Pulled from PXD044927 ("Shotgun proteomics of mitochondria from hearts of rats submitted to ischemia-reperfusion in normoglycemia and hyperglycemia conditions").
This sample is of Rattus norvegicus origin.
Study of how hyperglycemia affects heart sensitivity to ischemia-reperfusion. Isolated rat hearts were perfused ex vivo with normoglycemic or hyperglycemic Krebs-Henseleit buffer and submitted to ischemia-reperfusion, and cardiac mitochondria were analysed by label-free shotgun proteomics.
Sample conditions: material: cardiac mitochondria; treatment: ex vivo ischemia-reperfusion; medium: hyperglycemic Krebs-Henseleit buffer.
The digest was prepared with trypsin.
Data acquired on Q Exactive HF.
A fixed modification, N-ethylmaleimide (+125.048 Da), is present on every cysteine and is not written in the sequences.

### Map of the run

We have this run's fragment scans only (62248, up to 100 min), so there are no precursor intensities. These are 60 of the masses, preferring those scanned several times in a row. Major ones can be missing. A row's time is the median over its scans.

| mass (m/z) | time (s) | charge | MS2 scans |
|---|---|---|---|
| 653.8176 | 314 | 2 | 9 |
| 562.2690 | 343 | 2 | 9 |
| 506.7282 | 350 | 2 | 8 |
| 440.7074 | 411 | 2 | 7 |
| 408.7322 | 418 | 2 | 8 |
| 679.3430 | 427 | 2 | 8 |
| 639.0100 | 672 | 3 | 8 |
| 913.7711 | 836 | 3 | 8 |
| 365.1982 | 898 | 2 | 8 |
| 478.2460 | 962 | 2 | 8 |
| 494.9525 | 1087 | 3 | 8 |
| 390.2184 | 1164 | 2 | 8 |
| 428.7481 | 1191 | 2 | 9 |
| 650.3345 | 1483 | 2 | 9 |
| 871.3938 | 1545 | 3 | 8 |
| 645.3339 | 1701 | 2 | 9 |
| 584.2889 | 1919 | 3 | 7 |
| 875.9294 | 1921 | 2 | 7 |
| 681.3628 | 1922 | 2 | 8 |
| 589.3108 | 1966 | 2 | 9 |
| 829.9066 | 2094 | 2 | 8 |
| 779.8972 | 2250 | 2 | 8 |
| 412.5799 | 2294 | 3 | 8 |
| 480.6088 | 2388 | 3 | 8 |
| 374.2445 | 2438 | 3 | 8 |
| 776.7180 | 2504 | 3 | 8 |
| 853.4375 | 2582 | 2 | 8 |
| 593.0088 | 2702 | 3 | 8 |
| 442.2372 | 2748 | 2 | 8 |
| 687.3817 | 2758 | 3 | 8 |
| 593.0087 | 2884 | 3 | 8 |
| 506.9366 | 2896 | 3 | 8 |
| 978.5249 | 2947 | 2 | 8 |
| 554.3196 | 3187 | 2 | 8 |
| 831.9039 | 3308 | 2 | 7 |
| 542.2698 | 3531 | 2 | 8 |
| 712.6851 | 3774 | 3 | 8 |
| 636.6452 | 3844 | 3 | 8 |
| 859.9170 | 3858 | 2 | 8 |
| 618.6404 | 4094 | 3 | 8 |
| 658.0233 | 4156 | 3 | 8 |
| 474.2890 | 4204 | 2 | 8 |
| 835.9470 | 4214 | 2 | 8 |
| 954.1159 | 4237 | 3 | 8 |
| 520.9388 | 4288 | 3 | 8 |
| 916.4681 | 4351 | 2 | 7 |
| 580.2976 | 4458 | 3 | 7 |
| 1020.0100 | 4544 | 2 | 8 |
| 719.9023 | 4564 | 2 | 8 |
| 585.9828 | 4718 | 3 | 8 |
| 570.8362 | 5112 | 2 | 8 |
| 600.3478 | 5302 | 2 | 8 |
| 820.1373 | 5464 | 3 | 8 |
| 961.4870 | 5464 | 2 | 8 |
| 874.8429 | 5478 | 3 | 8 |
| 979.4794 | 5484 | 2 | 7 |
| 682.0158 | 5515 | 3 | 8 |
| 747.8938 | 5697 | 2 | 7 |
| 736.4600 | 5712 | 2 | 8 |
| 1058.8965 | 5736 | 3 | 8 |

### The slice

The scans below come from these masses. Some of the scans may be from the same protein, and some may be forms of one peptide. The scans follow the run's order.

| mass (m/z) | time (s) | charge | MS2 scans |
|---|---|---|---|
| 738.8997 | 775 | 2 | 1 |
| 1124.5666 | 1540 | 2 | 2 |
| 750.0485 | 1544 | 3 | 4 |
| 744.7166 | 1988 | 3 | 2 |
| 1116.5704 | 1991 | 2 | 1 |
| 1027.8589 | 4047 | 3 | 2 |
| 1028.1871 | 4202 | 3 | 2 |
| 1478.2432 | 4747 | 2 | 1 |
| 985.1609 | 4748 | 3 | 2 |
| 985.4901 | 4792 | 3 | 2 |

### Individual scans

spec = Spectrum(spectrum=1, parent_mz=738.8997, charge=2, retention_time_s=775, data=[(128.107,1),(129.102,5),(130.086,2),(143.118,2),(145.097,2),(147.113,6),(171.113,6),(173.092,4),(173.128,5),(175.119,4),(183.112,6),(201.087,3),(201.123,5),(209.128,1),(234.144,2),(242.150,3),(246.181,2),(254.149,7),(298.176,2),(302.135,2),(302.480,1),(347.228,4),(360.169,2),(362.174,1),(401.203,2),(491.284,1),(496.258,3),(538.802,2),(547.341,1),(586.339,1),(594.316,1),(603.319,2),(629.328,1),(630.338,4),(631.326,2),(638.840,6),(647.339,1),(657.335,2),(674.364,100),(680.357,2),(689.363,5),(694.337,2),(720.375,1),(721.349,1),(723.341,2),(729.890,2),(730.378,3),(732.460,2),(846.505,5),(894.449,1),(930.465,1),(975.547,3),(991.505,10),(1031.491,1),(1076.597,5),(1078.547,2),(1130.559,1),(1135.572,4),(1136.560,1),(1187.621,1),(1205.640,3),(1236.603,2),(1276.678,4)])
Assignment: VTAETENGKTVTVK
How sure: 0.99
Competing matches: nothing close
Source protein: Myosin-6 (Myh6, P02563) (or a close relative)
Annotation:
m/z 147.113: y1
m/z 246.181: y2
m/z 347.228: y3
m/z 547.341: y5
m/z 732.460: y7
m/z 846.505: y8
m/z 975.547: y9
m/z 1076.597: y10
m/z 538.802: y10(2+)
m/z 1205.640: y11
m/z 603.319: y11(2+)
m/z 1276.678: y12
m/z 638.840: y12(2+)
m/z 689.363: y13(2+)
m/z 201.123: b2
m/z 401.203: b4
m/z 930.465: b9
m/z 1031.491: b10
m/z 1130.559: b11
m/z 129.102: y1-H2O
m/z 130.086: y1-NH3
m/z 1187.621: y11-H2O
m/z 594.316: y11-H2O(2+)
m/z 680.357: y13-H2O(2+)
m/z 183.112: b2-H2O
m/z 254.149: b3-H2O
m/z 657.335: b13-NH3(2+)
m/z 173.128: a2
m/z 729.890: p-H2O(2+)
m/z 730.378: p-NH3(2+)
m/z 302.135: int TAE

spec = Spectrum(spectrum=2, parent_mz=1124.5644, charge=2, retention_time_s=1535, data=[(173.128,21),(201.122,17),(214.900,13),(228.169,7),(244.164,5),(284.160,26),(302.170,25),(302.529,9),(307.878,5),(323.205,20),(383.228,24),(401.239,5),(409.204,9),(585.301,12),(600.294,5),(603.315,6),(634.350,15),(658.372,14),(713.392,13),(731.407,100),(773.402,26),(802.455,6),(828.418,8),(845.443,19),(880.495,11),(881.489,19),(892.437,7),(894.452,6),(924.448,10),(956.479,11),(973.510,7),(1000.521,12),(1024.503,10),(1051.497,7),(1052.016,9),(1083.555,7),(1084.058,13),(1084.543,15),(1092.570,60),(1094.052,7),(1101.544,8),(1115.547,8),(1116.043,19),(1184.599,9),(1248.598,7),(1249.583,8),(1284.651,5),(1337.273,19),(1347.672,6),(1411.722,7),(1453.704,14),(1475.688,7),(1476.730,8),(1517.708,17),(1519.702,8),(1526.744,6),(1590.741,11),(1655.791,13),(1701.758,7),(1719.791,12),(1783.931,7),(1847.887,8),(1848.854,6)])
Assignment: TVTVKEDQVM[Oxidation]QQNPPKFDK
How sure: 0.99
Competing matches: nothing close
Source protein: Myosin-6 (Myh6, P02563) (or a close relative)
Annotation:
m/z 409.204: y3
m/z 634.350: y5
m/z 731.407: y6
m/z 845.443: y7
m/z 973.510: y8
m/z 1101.544: y9
m/z 1248.598: y10
m/z 1347.672: y11
m/z 1590.741: y13
m/z 1719.791: y14
m/z 1847.887: y15
m/z 924.448: y15(2+)
m/z 1024.503: y17(2+)
m/z 201.122: b2
m/z 302.170: b3
m/z 401.239: b4
m/z 658.372: b6
m/z 773.402: b7
m/z 1000.521: b9
m/z 1517.708: b13
m/z 1051.497: b18(2+)
m/z 713.392: y6-H2O
m/z 828.418: y7-NH3
m/z 956.479: y8-NH3
m/z 1083.555: y9-H2O
m/z 1084.543: y9-NH3
m/z 1184.599: y10-CH4SO
m/z 1411.722: y12-CH4SO
m/z 1526.744: y13-CH4SO
m/z 1655.791: y14-CH4SO
m/z 1701.758: y14-H2O
m/z 284.160: b3-H2O
m/z 383.228: b4-H2O
m/z 173.128: a2
m/z 1115.547: p-H2O(2+)
m/z 1116.043: p-NH3(2+)
m/z 228.169: int VK
m/z 323.205: int PPK
m/z 585.301: int PPKFD

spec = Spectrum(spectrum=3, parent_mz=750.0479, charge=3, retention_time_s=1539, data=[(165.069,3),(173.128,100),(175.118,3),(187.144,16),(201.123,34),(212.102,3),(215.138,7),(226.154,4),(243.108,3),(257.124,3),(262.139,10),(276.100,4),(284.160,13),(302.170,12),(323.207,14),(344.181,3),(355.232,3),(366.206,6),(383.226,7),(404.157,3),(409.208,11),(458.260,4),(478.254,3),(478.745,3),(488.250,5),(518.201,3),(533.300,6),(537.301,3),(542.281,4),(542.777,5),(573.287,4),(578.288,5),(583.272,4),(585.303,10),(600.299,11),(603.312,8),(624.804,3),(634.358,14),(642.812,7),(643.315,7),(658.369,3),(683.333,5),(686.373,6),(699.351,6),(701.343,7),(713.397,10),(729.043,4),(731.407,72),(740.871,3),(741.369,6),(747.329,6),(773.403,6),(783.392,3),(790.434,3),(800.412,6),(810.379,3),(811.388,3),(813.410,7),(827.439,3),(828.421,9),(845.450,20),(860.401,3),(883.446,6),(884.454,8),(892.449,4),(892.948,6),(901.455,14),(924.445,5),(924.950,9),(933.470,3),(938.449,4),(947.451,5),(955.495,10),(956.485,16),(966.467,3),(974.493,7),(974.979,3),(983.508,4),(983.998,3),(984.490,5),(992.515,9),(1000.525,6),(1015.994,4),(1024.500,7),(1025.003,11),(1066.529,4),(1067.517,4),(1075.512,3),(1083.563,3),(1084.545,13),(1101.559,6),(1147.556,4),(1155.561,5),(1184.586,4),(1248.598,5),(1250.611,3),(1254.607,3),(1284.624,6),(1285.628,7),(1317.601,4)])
Same neutral mass as scan 2, at another charge and at about the same time. Recurring here: that scan's y3, y5, y6, y7, y9, y10, y15(2+) and y17(2+).
Assignment: TVTVKEDQVM[Oxidation]QQNPPKFDK
How sure: 0.99
Competing matches: nothing close
Source protein: Myosin-6 (Myh6, P02563) (or a close relative)
Annotation:
m/z 262.139: y2
m/z 409.208: y3
m/z 537.301: y4
m/z 634.358: y5
m/z 731.407: y6
m/z 366.206: y6(2+)
m/z 845.450: y7
m/z 1101.559: y9
m/z 1248.598: y10
m/z 624.804: y10(2+)
m/z 860.401: y14(2+)
m/z 924.445: y15(2+)
m/z 1024.500: y17(2+)
m/z 201.123: b2
m/z 302.170: b3
m/z 658.369: b6
m/z 773.403: b7
m/z 901.455: b8
m/z 1000.525: b9
m/z 1147.556: b10
m/z 713.397: y6-H2O
m/z 827.439: y7-H2O
m/z 828.421: y7-NH3
m/z 955.495: y8-H2O
m/z 956.485: y8-NH3
m/z 478.254: y8-H2O(2+)
m/z 478.745: y8-NH3(2+)
m/z 1083.563: y9-H2O
m/z 1084.545: y9-NH3
m/z 542.281: y9-H2O(2+)
m/z 542.777: y9-NH3(2+)
m/z 892.449: y15-CH4SO(2+)
m/z 1015.994: y17-NH3(2+)
m/z 284.160: b3-H2O
m/z 383.226: b4-H2O
m/z 883.446: b8-H2O
m/z 983.508: b9-NH3
m/z 173.128: a2
m/z 212.102: int NP
m/z 226.154: int PK
m/z 243.108: int QN
m/z 257.124: int QQ
m/z 276.100: int M[Oxidation]Q
m/z 323.207: int PPK
m/z 404.157: int M[Oxidation]QQ
m/z 458.260: int TVKE
m/z 488.250: int PKFD
m/z 518.201: int M[Oxidation]QQN
m/z 585.303: int PPKFD
m/z 892.948: y15-CH4SO(2+) M+1
m/z 924.950: y15(2+) M+1
m/z 1025.003: y17(2+) M+1

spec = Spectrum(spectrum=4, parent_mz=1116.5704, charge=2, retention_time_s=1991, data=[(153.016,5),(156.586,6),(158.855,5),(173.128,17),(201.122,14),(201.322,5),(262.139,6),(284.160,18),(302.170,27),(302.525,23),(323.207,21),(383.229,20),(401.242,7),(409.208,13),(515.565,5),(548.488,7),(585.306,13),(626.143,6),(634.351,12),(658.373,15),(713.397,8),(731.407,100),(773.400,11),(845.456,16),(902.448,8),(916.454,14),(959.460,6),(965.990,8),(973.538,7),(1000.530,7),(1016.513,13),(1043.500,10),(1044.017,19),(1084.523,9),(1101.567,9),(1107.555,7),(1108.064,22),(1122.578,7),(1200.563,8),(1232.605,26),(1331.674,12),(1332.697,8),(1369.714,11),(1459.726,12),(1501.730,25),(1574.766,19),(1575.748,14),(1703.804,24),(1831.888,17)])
Against scan 2, this peptide measures about 15.99 Da lighter. The peaks in common include scan 2's b6, b7, b9, y3, y5, y6, y7 and y9. Shifted by that mass, divided by the ion's charge: scan 2's b13 to 1501.730, b18(2+) to 1043.500, y10 to 1232.605, y11 to 1331.674, y13 to 1574.766.
Assignment: TVTVKEDQVMQQNPPKFDK
How sure: 0.99
Competing matches: nothing close
Source protein: Myosin-6 (Myh6, P02563) (or a close relative)
Annotation:
m/z 262.139: y2
m/z 409.208: y3
m/z 634.351: y5
m/z 731.407: y6
m/z 845.456: y7
m/z 1101.567: y9
m/z 1232.605: y10
m/z 1331.674: y11
m/z 1459.726: y12
m/z 1574.766: y13
m/z 1703.804: y14
m/z 1831.888: y15
m/z 916.454: y15(2+)
m/z 965.990: y16(2+)
m/z 1016.513: y17(2+)
m/z 201.122: b2
m/z 302.170: b3
m/z 401.242: b4
m/z 658.373: b6
m/z 773.400: b7
m/z 1000.530: b9
m/z 1501.730: b13
m/z 1043.500: b18(2+)
m/z 713.397: y6-H2O
m/z 1084.523: y9-NH3
m/z 284.160: b3-H2O
m/z 383.229: b4-H2O
m/z 173.128: a2
m/z 1107.555: p-H2O(2+)
m/z 1108.064: p-NH3(2+)
m/z 323.207: int PPK

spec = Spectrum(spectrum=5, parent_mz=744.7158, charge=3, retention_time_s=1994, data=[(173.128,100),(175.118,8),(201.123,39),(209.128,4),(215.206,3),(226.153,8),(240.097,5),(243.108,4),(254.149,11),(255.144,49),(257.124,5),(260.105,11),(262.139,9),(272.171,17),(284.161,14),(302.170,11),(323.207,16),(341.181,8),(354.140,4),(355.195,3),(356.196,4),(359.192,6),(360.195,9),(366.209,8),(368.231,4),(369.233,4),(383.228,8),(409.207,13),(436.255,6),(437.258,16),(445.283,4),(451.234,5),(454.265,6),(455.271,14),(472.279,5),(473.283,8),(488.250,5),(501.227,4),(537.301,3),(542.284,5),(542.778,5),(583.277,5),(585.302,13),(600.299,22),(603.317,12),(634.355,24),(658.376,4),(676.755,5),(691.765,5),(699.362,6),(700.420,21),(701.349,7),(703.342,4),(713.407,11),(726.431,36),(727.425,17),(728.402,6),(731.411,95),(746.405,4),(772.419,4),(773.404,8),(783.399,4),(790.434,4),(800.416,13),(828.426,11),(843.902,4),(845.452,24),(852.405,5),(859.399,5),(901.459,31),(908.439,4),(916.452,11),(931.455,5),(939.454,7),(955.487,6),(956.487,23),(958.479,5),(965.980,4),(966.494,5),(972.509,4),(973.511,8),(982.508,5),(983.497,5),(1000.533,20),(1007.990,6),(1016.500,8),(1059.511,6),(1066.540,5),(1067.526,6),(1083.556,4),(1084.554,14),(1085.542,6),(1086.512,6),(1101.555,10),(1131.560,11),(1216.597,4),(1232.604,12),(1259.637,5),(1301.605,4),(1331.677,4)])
The same neutral mass as scan 4, at another charge and at about the same time. Shared peaks include scan 4's y6, y7, y9, y10, y11, y15(2+), y16(2+) and y17(2+).
Assignment: TVTVKEDQVMQQNPPKFDK
How sure: 0.99
Competing matches: nothing close
Source protein: Myosin-6 (Myh6, P02563) (or a close relative)
Annotation:
m/z 262.139: y2
m/z 409.207: y3
m/z 537.301: y4
m/z 634.355: y5
m/z 731.411: y6
m/z 366.209: y6(2+)
m/z 845.452: y7
m/z 973.511: y8
m/z 1101.555: y9
m/z 1232.604: y10
m/z 1331.677: y11
m/z 852.405: y14(2+)
m/z 916.452: y15(2+)
m/z 965.980: y16(2+)
m/z 1016.500: y17(2+)
m/z 201.123: b2
m/z 302.170: b3
m/z 658.376: b6
m/z 773.404: b7
m/z 901.459: b8
m/z 451.234: b8(2+)
m/z 1000.533: b9
m/z 1131.560: b10
m/z 1259.637: b11
m/z 713.407: y6-H2O
m/z 828.426: y7-NH3
m/z 955.487: y8-H2O
m/z 956.487: y8-NH3
m/z 1083.556: y9-H2O
m/z 1084.554: y9-NH3
m/z 542.284: y9-H2O(2+)
m/z 542.778: y9-NH3(2+)
m/z 843.902: y14-NH3(2+)
m/z 1007.990: y17-NH3(2+)
m/z 284.161: b3-H2O
m/z 383.228: b4-H2O
m/z 982.508: b9-H2O
m/z 983.497: b9-NH3
m/z 173.128: a2
m/z 226.153: int PK
m/z 243.108: int QN
m/z 257.124: int QQ
m/z 260.105: int MQ
m/z 323.207: int PPK
m/z 488.250: int PKFD
m/z 501.227: int KEDQ
m/z 585.302: int PPKFD

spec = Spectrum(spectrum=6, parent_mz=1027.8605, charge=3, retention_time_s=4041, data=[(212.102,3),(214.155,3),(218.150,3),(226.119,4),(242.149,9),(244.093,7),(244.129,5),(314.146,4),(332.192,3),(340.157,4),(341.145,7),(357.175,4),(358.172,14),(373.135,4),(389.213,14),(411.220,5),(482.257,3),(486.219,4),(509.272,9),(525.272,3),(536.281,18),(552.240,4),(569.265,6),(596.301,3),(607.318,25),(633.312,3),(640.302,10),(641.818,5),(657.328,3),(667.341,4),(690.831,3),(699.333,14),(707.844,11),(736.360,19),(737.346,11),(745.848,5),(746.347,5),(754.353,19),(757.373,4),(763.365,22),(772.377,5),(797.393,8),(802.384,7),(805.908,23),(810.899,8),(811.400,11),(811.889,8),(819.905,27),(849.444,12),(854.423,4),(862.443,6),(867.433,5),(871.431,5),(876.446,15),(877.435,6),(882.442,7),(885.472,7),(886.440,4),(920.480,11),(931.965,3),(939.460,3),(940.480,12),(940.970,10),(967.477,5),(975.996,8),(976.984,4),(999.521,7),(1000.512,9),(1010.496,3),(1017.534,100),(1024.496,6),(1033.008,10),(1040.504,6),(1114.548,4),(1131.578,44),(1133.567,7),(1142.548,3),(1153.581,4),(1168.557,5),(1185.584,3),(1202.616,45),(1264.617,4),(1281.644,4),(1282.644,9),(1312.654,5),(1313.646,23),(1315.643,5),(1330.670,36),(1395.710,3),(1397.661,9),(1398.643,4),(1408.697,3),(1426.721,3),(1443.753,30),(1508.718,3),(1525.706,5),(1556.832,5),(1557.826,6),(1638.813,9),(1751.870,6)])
Assignment: KDNPNANKGTLEDQIIQANPALEAFGNAK
How sure: 0.99
Competing matches: nothing close
Source protein: Myosin-6 (Myh6, P02563)
Annotation:
m/z 218.150: y2
m/z 332.192: y3
m/z 389.213: y4
m/z 536.281: y5
m/z 607.318: y6
m/z 736.360: y7
m/z 849.444: y8
m/z 920.480: y9
m/z 1017.534: y10
m/z 509.272: y10(2+)
m/z 1131.578: y11
m/z 1202.616: y12
m/z 1330.670: y13
m/z 1443.753: y14
m/z 1556.832: y15
m/z 244.129: b2
m/z 358.172: b3
m/z 569.265: b5
m/z 640.302: b6
m/z 754.353: b7
m/z 882.442: b8
m/z 939.460: b9
m/z 1040.504: b10
m/z 1153.581: b11
m/z 1282.644: b12
m/z 641.818: b12(2+)
m/z 1397.661: b13
m/z 699.333: b13(2+)
m/z 1525.706: b14
m/z 763.365: b14(2+)
m/z 1638.813: b15
m/z 819.905: b15(2+)
m/z 1751.870: b16
m/z 876.446: b16(2+)
m/z 940.480: b17(2+)
m/z 975.996: b18(2+)
m/z 1033.008: b19(2+)
m/z 999.521: y10-H2O
m/z 1000.512: y10-NH3
m/z 1114.548: y11-NH3
m/z 1185.584: y12-NH3
m/z 1312.654: y13-H2O
m/z 1313.646: y13-NH3
m/z 657.328: y13-NH3(2+)
m/z 1426.721: y14-NH3
m/z 226.119: b2-H2O
m/z 340.157: b3-H2O
m/z 341.145: b3-NH3
m/z 552.240: b5-NH3
m/z 1264.617: b12-H2O
m/z 633.312: b12-NH3(2+)
m/z 810.899: b15-H2O(2+)
m/z 811.400: b15-NH3(2+)
m/z 867.433: b16-H2O(2+)
m/z 931.965: b17-NH3(2+)
m/z 967.477: b18-NH3(2+)
m/z 1024.496: b19-NH3(2+)
m/z 212.102: int NP
m/z 214.155: int QI-CO
m/z 242.149: int QI
m/z 244.093: int DQ
m/z 314.146: int QAN
m/z 357.175: int DQI
m/z 373.135: int EDQ
m/z 411.220: int PALE
m/z 482.257: int PALEA
m/z 486.219: int LEDQ
m/z 1557.826: y15 M+1

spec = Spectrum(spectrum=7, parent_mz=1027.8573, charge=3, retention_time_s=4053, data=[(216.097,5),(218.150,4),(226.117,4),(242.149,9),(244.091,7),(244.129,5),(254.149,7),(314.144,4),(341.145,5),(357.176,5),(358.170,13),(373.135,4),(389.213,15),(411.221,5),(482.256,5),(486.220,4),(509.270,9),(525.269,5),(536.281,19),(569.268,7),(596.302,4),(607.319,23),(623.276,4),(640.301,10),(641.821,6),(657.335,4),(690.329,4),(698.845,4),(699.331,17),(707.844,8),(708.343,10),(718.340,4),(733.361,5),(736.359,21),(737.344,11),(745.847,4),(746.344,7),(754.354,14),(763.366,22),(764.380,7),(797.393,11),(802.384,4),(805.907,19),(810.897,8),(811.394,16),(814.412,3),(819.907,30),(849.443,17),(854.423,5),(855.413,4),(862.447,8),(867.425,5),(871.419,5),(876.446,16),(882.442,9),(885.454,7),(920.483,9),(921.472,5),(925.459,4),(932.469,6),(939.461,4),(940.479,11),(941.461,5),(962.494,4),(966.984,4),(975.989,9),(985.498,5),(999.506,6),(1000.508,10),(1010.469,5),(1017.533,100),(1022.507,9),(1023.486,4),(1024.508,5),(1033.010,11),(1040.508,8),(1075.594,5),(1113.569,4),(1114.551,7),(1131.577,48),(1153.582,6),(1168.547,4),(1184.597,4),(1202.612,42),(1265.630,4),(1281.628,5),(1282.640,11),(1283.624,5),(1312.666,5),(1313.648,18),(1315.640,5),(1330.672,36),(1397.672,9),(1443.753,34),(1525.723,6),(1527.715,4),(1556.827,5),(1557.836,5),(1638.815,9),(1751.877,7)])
Same precursor as scan 6 and at about the same time. Recurring here: scan 6's y9, y10, y10(2+), y11, y12, y13, y14 and y15.
Assignment: KDNPNANKGTLEDQIIQANPALEAFGNAK
How sure: 0.99
Competing matches: nothing close
Source protein: Myosin-6 (Myh6, P02563)
Annotation:
m/z 218.150: y2
m/z 389.213: y4
m/z 536.281: y5
m/z 607.319: y6
m/z 736.359: y7
m/z 849.443: y8
m/z 920.483: y9
m/z 1017.533: y10
m/z 509.270: y10(2+)
m/z 1131.577: y11
m/z 1202.612: y12
m/z 1330.672: y13
m/z 1443.753: y14
m/z 1556.827: y15
m/z 244.129: b2
m/z 358.170: b3
m/z 569.268: b5
m/z 640.301: b6
m/z 754.354: b7
m/z 882.442: b8
m/z 939.461: b9
m/z 1040.508: b10
m/z 1153.582: b11
m/z 1282.640: b12
m/z 641.821: b12(2+)
m/z 1397.672: b13
m/z 699.331: b13(2+)
m/z 1525.723: b14
m/z 763.366: b14(2+)
m/z 1638.815: b15
m/z 819.907: b15(2+)
m/z 1751.877: b16
m/z 876.446: b16(2+)
m/z 940.479: b17(2+)
m/z 975.989: b18(2+)
m/z 1033.010: b19(2+)
m/z 718.340: y7-H2O
m/z 999.506: y10-H2O
m/z 1000.508: y10-NH3
m/z 1113.569: y11-H2O
m/z 1114.551: y11-NH3
m/z 1184.597: y12-H2O
m/z 1312.666: y13-H2O
m/z 1313.648: y13-NH3
m/z 657.335: y13-NH3(2+)
m/z 226.117: b2-H2O
m/z 341.145: b3-NH3
m/z 623.276: b6-NH3
m/z 1022.507: b10-H2O
m/z 1023.486: b10-NH3
m/z 690.329: b13-H2O(2+)
m/z 810.897: b15-H2O(2+)
m/z 811.394: b15-NH3(2+)
m/z 966.984: b18-H2O(2+)
m/z 1024.508: b19-NH3(2+)
m/z 216.097: int DQ-CO
m/z 242.149: int QI
m/z 244.091: int DQ
m/z 314.144: int QAN
m/z 357.176: int DQI
m/z 373.135: int EDQ
m/z 411.221: int PALE
m/z 482.256: int PALEA
m/z 486.220: int LEDQ
m/z 1557.836: y15 M+1

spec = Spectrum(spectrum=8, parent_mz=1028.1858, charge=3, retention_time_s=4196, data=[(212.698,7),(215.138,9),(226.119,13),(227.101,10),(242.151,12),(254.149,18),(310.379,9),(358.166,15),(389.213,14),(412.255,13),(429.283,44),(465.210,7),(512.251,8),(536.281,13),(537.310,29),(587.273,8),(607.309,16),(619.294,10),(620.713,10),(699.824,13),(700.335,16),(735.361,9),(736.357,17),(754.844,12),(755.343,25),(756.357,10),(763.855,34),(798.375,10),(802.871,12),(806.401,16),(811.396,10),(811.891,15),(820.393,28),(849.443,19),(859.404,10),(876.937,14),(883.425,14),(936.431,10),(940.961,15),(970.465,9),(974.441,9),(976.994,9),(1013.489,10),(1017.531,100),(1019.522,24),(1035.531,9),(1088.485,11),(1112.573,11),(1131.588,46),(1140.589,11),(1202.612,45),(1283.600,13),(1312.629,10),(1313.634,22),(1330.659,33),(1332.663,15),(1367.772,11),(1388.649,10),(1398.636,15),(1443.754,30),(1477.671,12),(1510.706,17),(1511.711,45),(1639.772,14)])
Assignment: KDNPN[Deamidated]ANKGTLEDQIIQANPALEAFGNAK
How sure: 0.50
Competing matches: KDNPNAN[Deamidated]KGTLEDQIIQANPALEAFGNAK (0.40); KDN[Deamidated]PNANKGTLEDQIIQANPALEAFGNAK (0.05)
Source protein: Myosin-6 (Myh6, P02563)
Annotation for the leading candidate:
m/z 389.213: y4
m/z 536.281: y5
m/z 607.309: y6
m/z 736.357: y7
m/z 849.443: y8
m/z 1017.531: y10
m/z 1131.588: y11
m/z 1202.612: y12
m/z 1330.659: y13
m/z 1443.754: y14
m/z 358.166: b3
m/z 883.425: b8
m/z 1283.600: b12
m/z 1398.636: b13
m/z 699.824: b13(2+)
m/z 763.855: b14(2+)
m/z 1639.772: b15
m/z 820.393: b15(2+)
m/z 876.937: b16(2+)
m/z 940.961: b17(2+)
m/z 1313.634: y13-NH3
m/z 226.119: b2-H2O
m/z 227.101: b2-NH3
m/z 512.251: b10-H2O(2+)
m/z 754.844: b14-H2O(2+)
m/z 755.343: b14-NH3(2+)
m/z 811.396: b15-H2O(2+)
m/z 811.891: b15-NH3(2+)
m/z 215.138: int TL

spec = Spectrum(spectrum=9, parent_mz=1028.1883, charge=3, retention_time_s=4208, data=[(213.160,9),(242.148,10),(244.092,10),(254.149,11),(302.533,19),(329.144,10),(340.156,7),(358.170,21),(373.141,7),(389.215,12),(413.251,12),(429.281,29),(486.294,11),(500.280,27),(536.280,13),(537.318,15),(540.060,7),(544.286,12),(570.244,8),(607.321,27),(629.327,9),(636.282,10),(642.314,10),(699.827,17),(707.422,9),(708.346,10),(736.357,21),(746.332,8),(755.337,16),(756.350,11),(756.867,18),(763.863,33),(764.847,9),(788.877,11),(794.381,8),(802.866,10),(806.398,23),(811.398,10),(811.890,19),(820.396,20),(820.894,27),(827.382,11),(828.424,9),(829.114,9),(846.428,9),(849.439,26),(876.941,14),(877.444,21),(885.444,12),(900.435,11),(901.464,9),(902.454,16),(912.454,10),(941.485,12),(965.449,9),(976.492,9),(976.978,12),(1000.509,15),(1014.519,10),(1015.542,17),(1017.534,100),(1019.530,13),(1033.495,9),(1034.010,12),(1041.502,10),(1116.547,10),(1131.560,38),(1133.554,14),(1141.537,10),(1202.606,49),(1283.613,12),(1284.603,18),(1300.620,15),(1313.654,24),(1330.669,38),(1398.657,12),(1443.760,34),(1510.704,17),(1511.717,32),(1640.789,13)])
Against scan 6, the neutral mass is about 0.98 Da heavier. The peaks in common include scan 6's y6, y7, y8, y10, y11, y12, y13 and y14. Shifted by that mass, divided by the ion's charge: scan 6's b5 to 570.244, b7 to 755.337, b10 to 1041.502, b12 to 1283.613, b12(2+) to 642.314.
Assignment: KDNPN[Deamidated]ANKGTLEDQIIQANPALEAFGNAK
How sure: 0.65
Competing matches: KDNPNAN[Deamidated]KGTLEDQIIQANPALEAFGNAK (0.30)
Source protein: Myosin-6 (Myh6, P02563)
Annotation for the leading candidate:
m/z 389.215: y4
m/z 536.280: y5
m/z 607.321: y6
m/z 736.357: y7
m/z 849.439: y8
m/z 1017.534: y10
m/z 1131.560: y11
m/z 1202.606: y12
m/z 1330.669: y13
m/z 1443.760: y14
m/z 358.170: b3
m/z 570.244: b5
m/z 755.337: b7
m/z 1041.502: b10
m/z 1283.613: b12
m/z 642.314: b12(2+)
m/z 1398.657: b13
m/z 699.827: b13(2+)
m/z 763.863: b14(2+)
m/z 820.396: b15(2+)
m/z 876.941: b16(2+)
m/z 976.492: b18(2+)
m/z 1033.495: b19(2+)
m/z 1000.509: y10-NH3
m/z 1313.654: y13-NH3
m/z 340.156: b3-H2O
m/z 811.398: b15-H2O(2+)
m/z 811.890: b15-NH3(2+)
m/z 242.148: int QI
m/z 244.092: int DQ
m/z 629.327: int PALEAF
m/z 820.894: b15(2+) M+1
m/z 877.444: b16(2+) M+1

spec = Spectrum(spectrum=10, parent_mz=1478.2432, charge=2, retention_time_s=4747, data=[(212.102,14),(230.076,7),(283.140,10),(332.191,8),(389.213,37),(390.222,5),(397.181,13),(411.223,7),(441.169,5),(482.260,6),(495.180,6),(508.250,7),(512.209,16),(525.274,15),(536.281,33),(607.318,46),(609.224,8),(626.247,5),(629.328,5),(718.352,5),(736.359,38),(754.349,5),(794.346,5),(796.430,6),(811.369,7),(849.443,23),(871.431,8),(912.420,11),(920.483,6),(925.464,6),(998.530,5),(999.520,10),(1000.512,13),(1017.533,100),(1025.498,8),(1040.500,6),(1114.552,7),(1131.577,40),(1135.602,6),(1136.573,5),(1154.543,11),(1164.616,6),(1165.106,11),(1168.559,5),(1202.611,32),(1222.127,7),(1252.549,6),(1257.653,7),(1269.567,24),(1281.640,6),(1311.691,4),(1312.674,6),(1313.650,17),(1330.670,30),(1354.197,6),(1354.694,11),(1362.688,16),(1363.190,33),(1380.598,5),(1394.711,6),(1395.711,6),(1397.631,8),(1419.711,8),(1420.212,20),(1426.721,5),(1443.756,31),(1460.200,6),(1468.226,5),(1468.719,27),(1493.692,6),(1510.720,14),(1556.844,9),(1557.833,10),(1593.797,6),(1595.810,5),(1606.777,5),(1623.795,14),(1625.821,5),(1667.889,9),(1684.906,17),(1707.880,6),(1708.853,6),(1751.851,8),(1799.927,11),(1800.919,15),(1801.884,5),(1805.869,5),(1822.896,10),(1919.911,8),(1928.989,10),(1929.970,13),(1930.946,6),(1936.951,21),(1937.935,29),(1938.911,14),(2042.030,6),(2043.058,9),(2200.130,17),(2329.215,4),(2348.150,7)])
Assignment: DNPNANKGTLEDQIIQANPALEAFGNAK selected as M+2
How sure: 0.99
Competing matches: nothing close
Source protein: Myosin-6 (Myh6, P02563)
Annotation:
m/z 332.191: y3
m/z 389.213: y4
m/z 536.281: y5
m/z 607.318: y6
m/z 736.359: y7
m/z 849.443: y8
m/z 920.483: y9
m/z 1017.533: y10
m/z 1131.577: y11
m/z 1202.611: y12
m/z 1330.670: y13
m/z 1443.756: y14
m/z 1556.844: y15
m/z 1684.906: y16
m/z 1799.927: y17
m/z 1928.989: y18
m/z 2042.030: y19
m/z 2200.130: y21
m/z 1164.616: y22(2+)
m/z 1362.688: y26(2+)
m/z 1419.711: y27(2+)
m/z 230.076: b2
m/z 441.169: b4
m/z 512.209: b5
m/z 626.247: b6
m/z 754.349: b7
m/z 811.369: b8
m/z 912.420: b9
m/z 1025.498: b10
m/z 1154.543: b11
m/z 1269.567: b12
m/z 1397.631: b13
m/z 1510.720: b14
m/z 1623.795: b15
m/z 1751.851: b16
m/z 1822.896: b17
m/z 1936.951: b18
m/z 718.352: y7-H2O
m/z 999.520: y10-H2O
m/z 1000.512: y10-NH3
m/z 1114.552: y11-NH3
m/z 1312.674: y13-H2O
m/z 1313.650: y13-NH3
m/z 1426.721: y14-NH3
m/z 1667.889: y16-NH3
m/z 1354.197: y26-NH3(2+)
m/z 495.180: b5-NH3
m/z 609.224: b6-NH3
m/z 794.346: b8-NH3
m/z 1252.549: b12-NH3
m/z 1380.598: b13-NH3
m/z 1493.692: b14-NH3
m/z 1606.777: b15-NH3
m/z 1805.869: b17-NH3
m/z 1919.911: b18-NH3
m/z 1468.226: p-H2O(2+)
m/z 1468.719: p-NH3(2+)
m/z 212.102: int NP
m/z 283.140: int PNA
m/z 397.181: int NPNA
m/z 411.223: int PALE
m/z 482.260: int PALEA
m/z 525.274: int PNANK
m/z 629.328: int PALEAF
m/z 1354.694: y26-NH3(2+) M+1
m/z 1363.190: y26(2+) M+1
m/z 1420.212: y27(2+) M+1
m/z 1800.919: y17 M+1

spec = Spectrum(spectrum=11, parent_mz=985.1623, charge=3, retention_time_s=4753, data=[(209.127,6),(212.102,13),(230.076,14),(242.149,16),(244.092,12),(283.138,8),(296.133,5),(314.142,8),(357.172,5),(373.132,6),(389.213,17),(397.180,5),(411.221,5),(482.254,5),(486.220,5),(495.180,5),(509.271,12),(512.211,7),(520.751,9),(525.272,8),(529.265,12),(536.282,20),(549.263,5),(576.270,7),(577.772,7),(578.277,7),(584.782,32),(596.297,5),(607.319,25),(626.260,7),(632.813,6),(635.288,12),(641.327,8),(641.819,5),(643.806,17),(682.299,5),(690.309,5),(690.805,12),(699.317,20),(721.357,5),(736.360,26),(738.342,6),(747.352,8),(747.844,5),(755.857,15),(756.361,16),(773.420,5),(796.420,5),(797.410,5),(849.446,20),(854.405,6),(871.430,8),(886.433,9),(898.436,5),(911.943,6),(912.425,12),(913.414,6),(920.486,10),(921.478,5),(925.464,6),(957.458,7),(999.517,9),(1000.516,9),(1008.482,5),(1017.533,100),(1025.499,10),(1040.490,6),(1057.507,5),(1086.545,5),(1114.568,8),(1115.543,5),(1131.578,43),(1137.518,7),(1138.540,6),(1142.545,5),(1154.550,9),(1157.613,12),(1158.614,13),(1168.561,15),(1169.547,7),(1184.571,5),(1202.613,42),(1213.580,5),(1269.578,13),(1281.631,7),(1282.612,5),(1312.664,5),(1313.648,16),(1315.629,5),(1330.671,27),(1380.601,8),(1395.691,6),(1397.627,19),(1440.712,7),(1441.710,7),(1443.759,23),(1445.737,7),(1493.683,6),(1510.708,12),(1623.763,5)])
Relative to scan 7, this peptide measures about 128.08 Da lighter. The peaks in common include scan 7's y8, y9, y10, y10(2+), y11, y12, y13 and y14. Moved by the same mass, divided by the ion's charge: that scan's b6 to 512.211 (b5 here), b11 to 1025.499 (b10 here), b12 to 1154.550 (b11 here), b12(2+) to 577.772 (b11(2+) here), b13 to 1269.578 (b12 here).
Assignment: DNPNANKGTLEDQIIQANPALEAFGNAK
How sure: 0.99
Competing matches: nothing close
Source protein: Myosin-6 (Myh6, P02563)
Annotation:
m/z 389.213: y4
m/z 536.282: y5
m/z 607.319: y6
m/z 736.360: y7
m/z 849.446: y8
m/z 920.486: y9
m/z 1017.533: y10
m/z 509.271: y10(2+)
m/z 1131.578: y11
m/z 1202.613: y12
m/z 1330.671: y13
m/z 1443.759: y14
m/z 230.076: b2
m/z 512.211: b5
m/z 1025.499: b10
m/z 1154.550: b11
m/z 577.772: b11(2+)
m/z 1269.578: b12
m/z 635.288: b12(2+)
m/z 1397.627: b13
m/z 699.317: b13(2+)
m/z 1510.708: b14
m/z 755.857: b14(2+)
m/z 911.943: b17(2+)
m/z 999.517: y10-H2O
m/z 1000.516: y10-NH3
m/z 1312.664: y13-H2O
m/z 1313.648: y13-NH3
m/z 495.180: b5-NH3
m/z 397.180: b8-H2O(2+)
m/z 1008.482: b10-NH3
m/z 1137.518: b11-NH3
m/z 1380.601: b13-NH3
m/z 690.309: b13-H2O(2+)
m/z 690.805: b13-NH3(2+)
m/z 1493.683: b14-NH3
m/z 747.352: b14-NH3(2+)
m/z 212.102: int NP
m/z 242.149: int QI
m/z 244.092: int DQ
m/z 283.138: int PNA
m/z 373.132: int EDQ
m/z 411.221: int PALE
m/z 486.220: int LEDQ
m/z 578.277: b11(2+) M+1
m/z 756.361: b14(2+) M+1

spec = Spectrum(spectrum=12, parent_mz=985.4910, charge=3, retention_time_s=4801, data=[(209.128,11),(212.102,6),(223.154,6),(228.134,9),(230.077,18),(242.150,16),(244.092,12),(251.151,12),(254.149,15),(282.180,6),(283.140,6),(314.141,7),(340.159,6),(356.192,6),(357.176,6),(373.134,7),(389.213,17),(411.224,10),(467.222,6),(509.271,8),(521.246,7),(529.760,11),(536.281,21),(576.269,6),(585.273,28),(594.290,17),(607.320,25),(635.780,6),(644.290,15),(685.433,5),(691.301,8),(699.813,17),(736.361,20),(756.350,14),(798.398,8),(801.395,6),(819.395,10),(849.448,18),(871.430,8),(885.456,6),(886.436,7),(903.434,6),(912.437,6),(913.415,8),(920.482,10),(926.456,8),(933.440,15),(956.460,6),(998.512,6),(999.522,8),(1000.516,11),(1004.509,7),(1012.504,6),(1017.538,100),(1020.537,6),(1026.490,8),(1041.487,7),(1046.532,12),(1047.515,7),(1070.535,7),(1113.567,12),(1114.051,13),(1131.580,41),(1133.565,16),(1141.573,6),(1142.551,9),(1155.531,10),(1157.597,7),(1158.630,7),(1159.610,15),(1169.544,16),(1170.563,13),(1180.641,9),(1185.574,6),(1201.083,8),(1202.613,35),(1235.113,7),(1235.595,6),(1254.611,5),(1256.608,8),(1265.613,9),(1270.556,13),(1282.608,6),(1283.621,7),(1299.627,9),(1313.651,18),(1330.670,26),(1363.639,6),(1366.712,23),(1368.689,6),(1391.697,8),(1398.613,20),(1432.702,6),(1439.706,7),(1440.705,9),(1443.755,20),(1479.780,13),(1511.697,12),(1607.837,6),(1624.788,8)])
Assignment: DNPNAN[Deamidated]KGTLEDQIIQANPALEAFGNAK
How sure: 0.50
Competing matches: DNPN[Deamidated]ANKGTLEDQIIQANPALEAFGNAK (0.45)
Source protein: Myosin-6 (Myh6, P02563)
Annotation for the leading candidate:
m/z 389.213: y4
m/z 536.281: y5
m/z 607.320: y6
m/z 736.361: y7
m/z 849.448: y8
m/z 920.482: y9
m/z 1017.538: y10
m/z 509.271: y10(2+)
m/z 1131.580: y11
m/z 1202.613: y12
m/z 1330.670: y13
m/z 1443.755: y14
m/z 230.077: b2
m/z 1026.490: b10
m/z 1155.531: b11
m/z 1270.556: b12
m/z 635.780: b12(2+)
m/z 1398.613: b13
m/z 699.813: b13(2+)
m/z 1511.697: b14
m/z 756.350: b14(2+)
m/z 1624.788: b15
m/z 912.437: b17(2+)
m/z 1283.621: b24(2+)
m/z 999.522: y10-H2O
m/z 1000.516: y10-NH3
m/z 1113.567: y11-H2O
m/z 1185.574: y12-NH3
m/z 1313.651: y13-NH3
m/z 691.301: b13-NH3(2+)
m/z 903.434: b17-H2O(2+)
m/z 1201.083: b23-H2O(2+)
m/z 212.102: int NP
m/z 242.150: int QI
m/z 244.092: int DQ
m/z 282.180: int PAL
m/z 283.140: int PNA
m/z 357.176: int DQI
m/z 373.134: int EDQ
m/z 411.224: int PALE

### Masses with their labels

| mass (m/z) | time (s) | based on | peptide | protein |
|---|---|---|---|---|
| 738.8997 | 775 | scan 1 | VTAETENGKTVTVK | Myh6 (or a close relative) |
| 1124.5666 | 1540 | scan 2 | TVTVKEDQVM[Oxidation]QQNPPKFDK | Myh6 (or a close relative) |
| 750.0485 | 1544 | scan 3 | TVTVKEDQVM[Oxidation]QQNPPKFDK | Myh6 (or a close relative) |
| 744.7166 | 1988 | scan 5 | TVTVKEDQVMQQNPPKFDK | Myh6 (or a close relative) |
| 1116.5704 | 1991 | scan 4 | TVTVKEDQVMQQNPPKFDK | Myh6 (or a close relative) |
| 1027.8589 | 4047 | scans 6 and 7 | KDNPNANKGTLEDQIIQANPALEAFGNAK | Myh6 |
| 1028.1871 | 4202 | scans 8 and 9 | KDNPN[Deamidated]ANKGTLEDQIIQANPALEAFGNAK (site uncertain) | Myh6 |
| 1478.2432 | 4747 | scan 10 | DNPNANKGTLEDQIIQANPALEAFGNAK selected as M+2 | Myh6 |
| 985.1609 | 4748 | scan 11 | DNPNANKGTLEDQIIQANPALEAFGNAK | Myh6 |
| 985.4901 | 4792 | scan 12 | DNPNAN[Deamidated]KGTLEDQIIQANPALEAFGNAK (site uncertain) | Myh6 |

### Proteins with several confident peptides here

- Scans 1, 2, 3, 4, 5, 6, 7, 8, 9, 10, 11 and 12: 4 peptides of Myosin-6 (Myh6, P02563). These scans cover residues 58-85 and 206-234 of its 1938 residues. 2 of the peptides could also come from a close relative.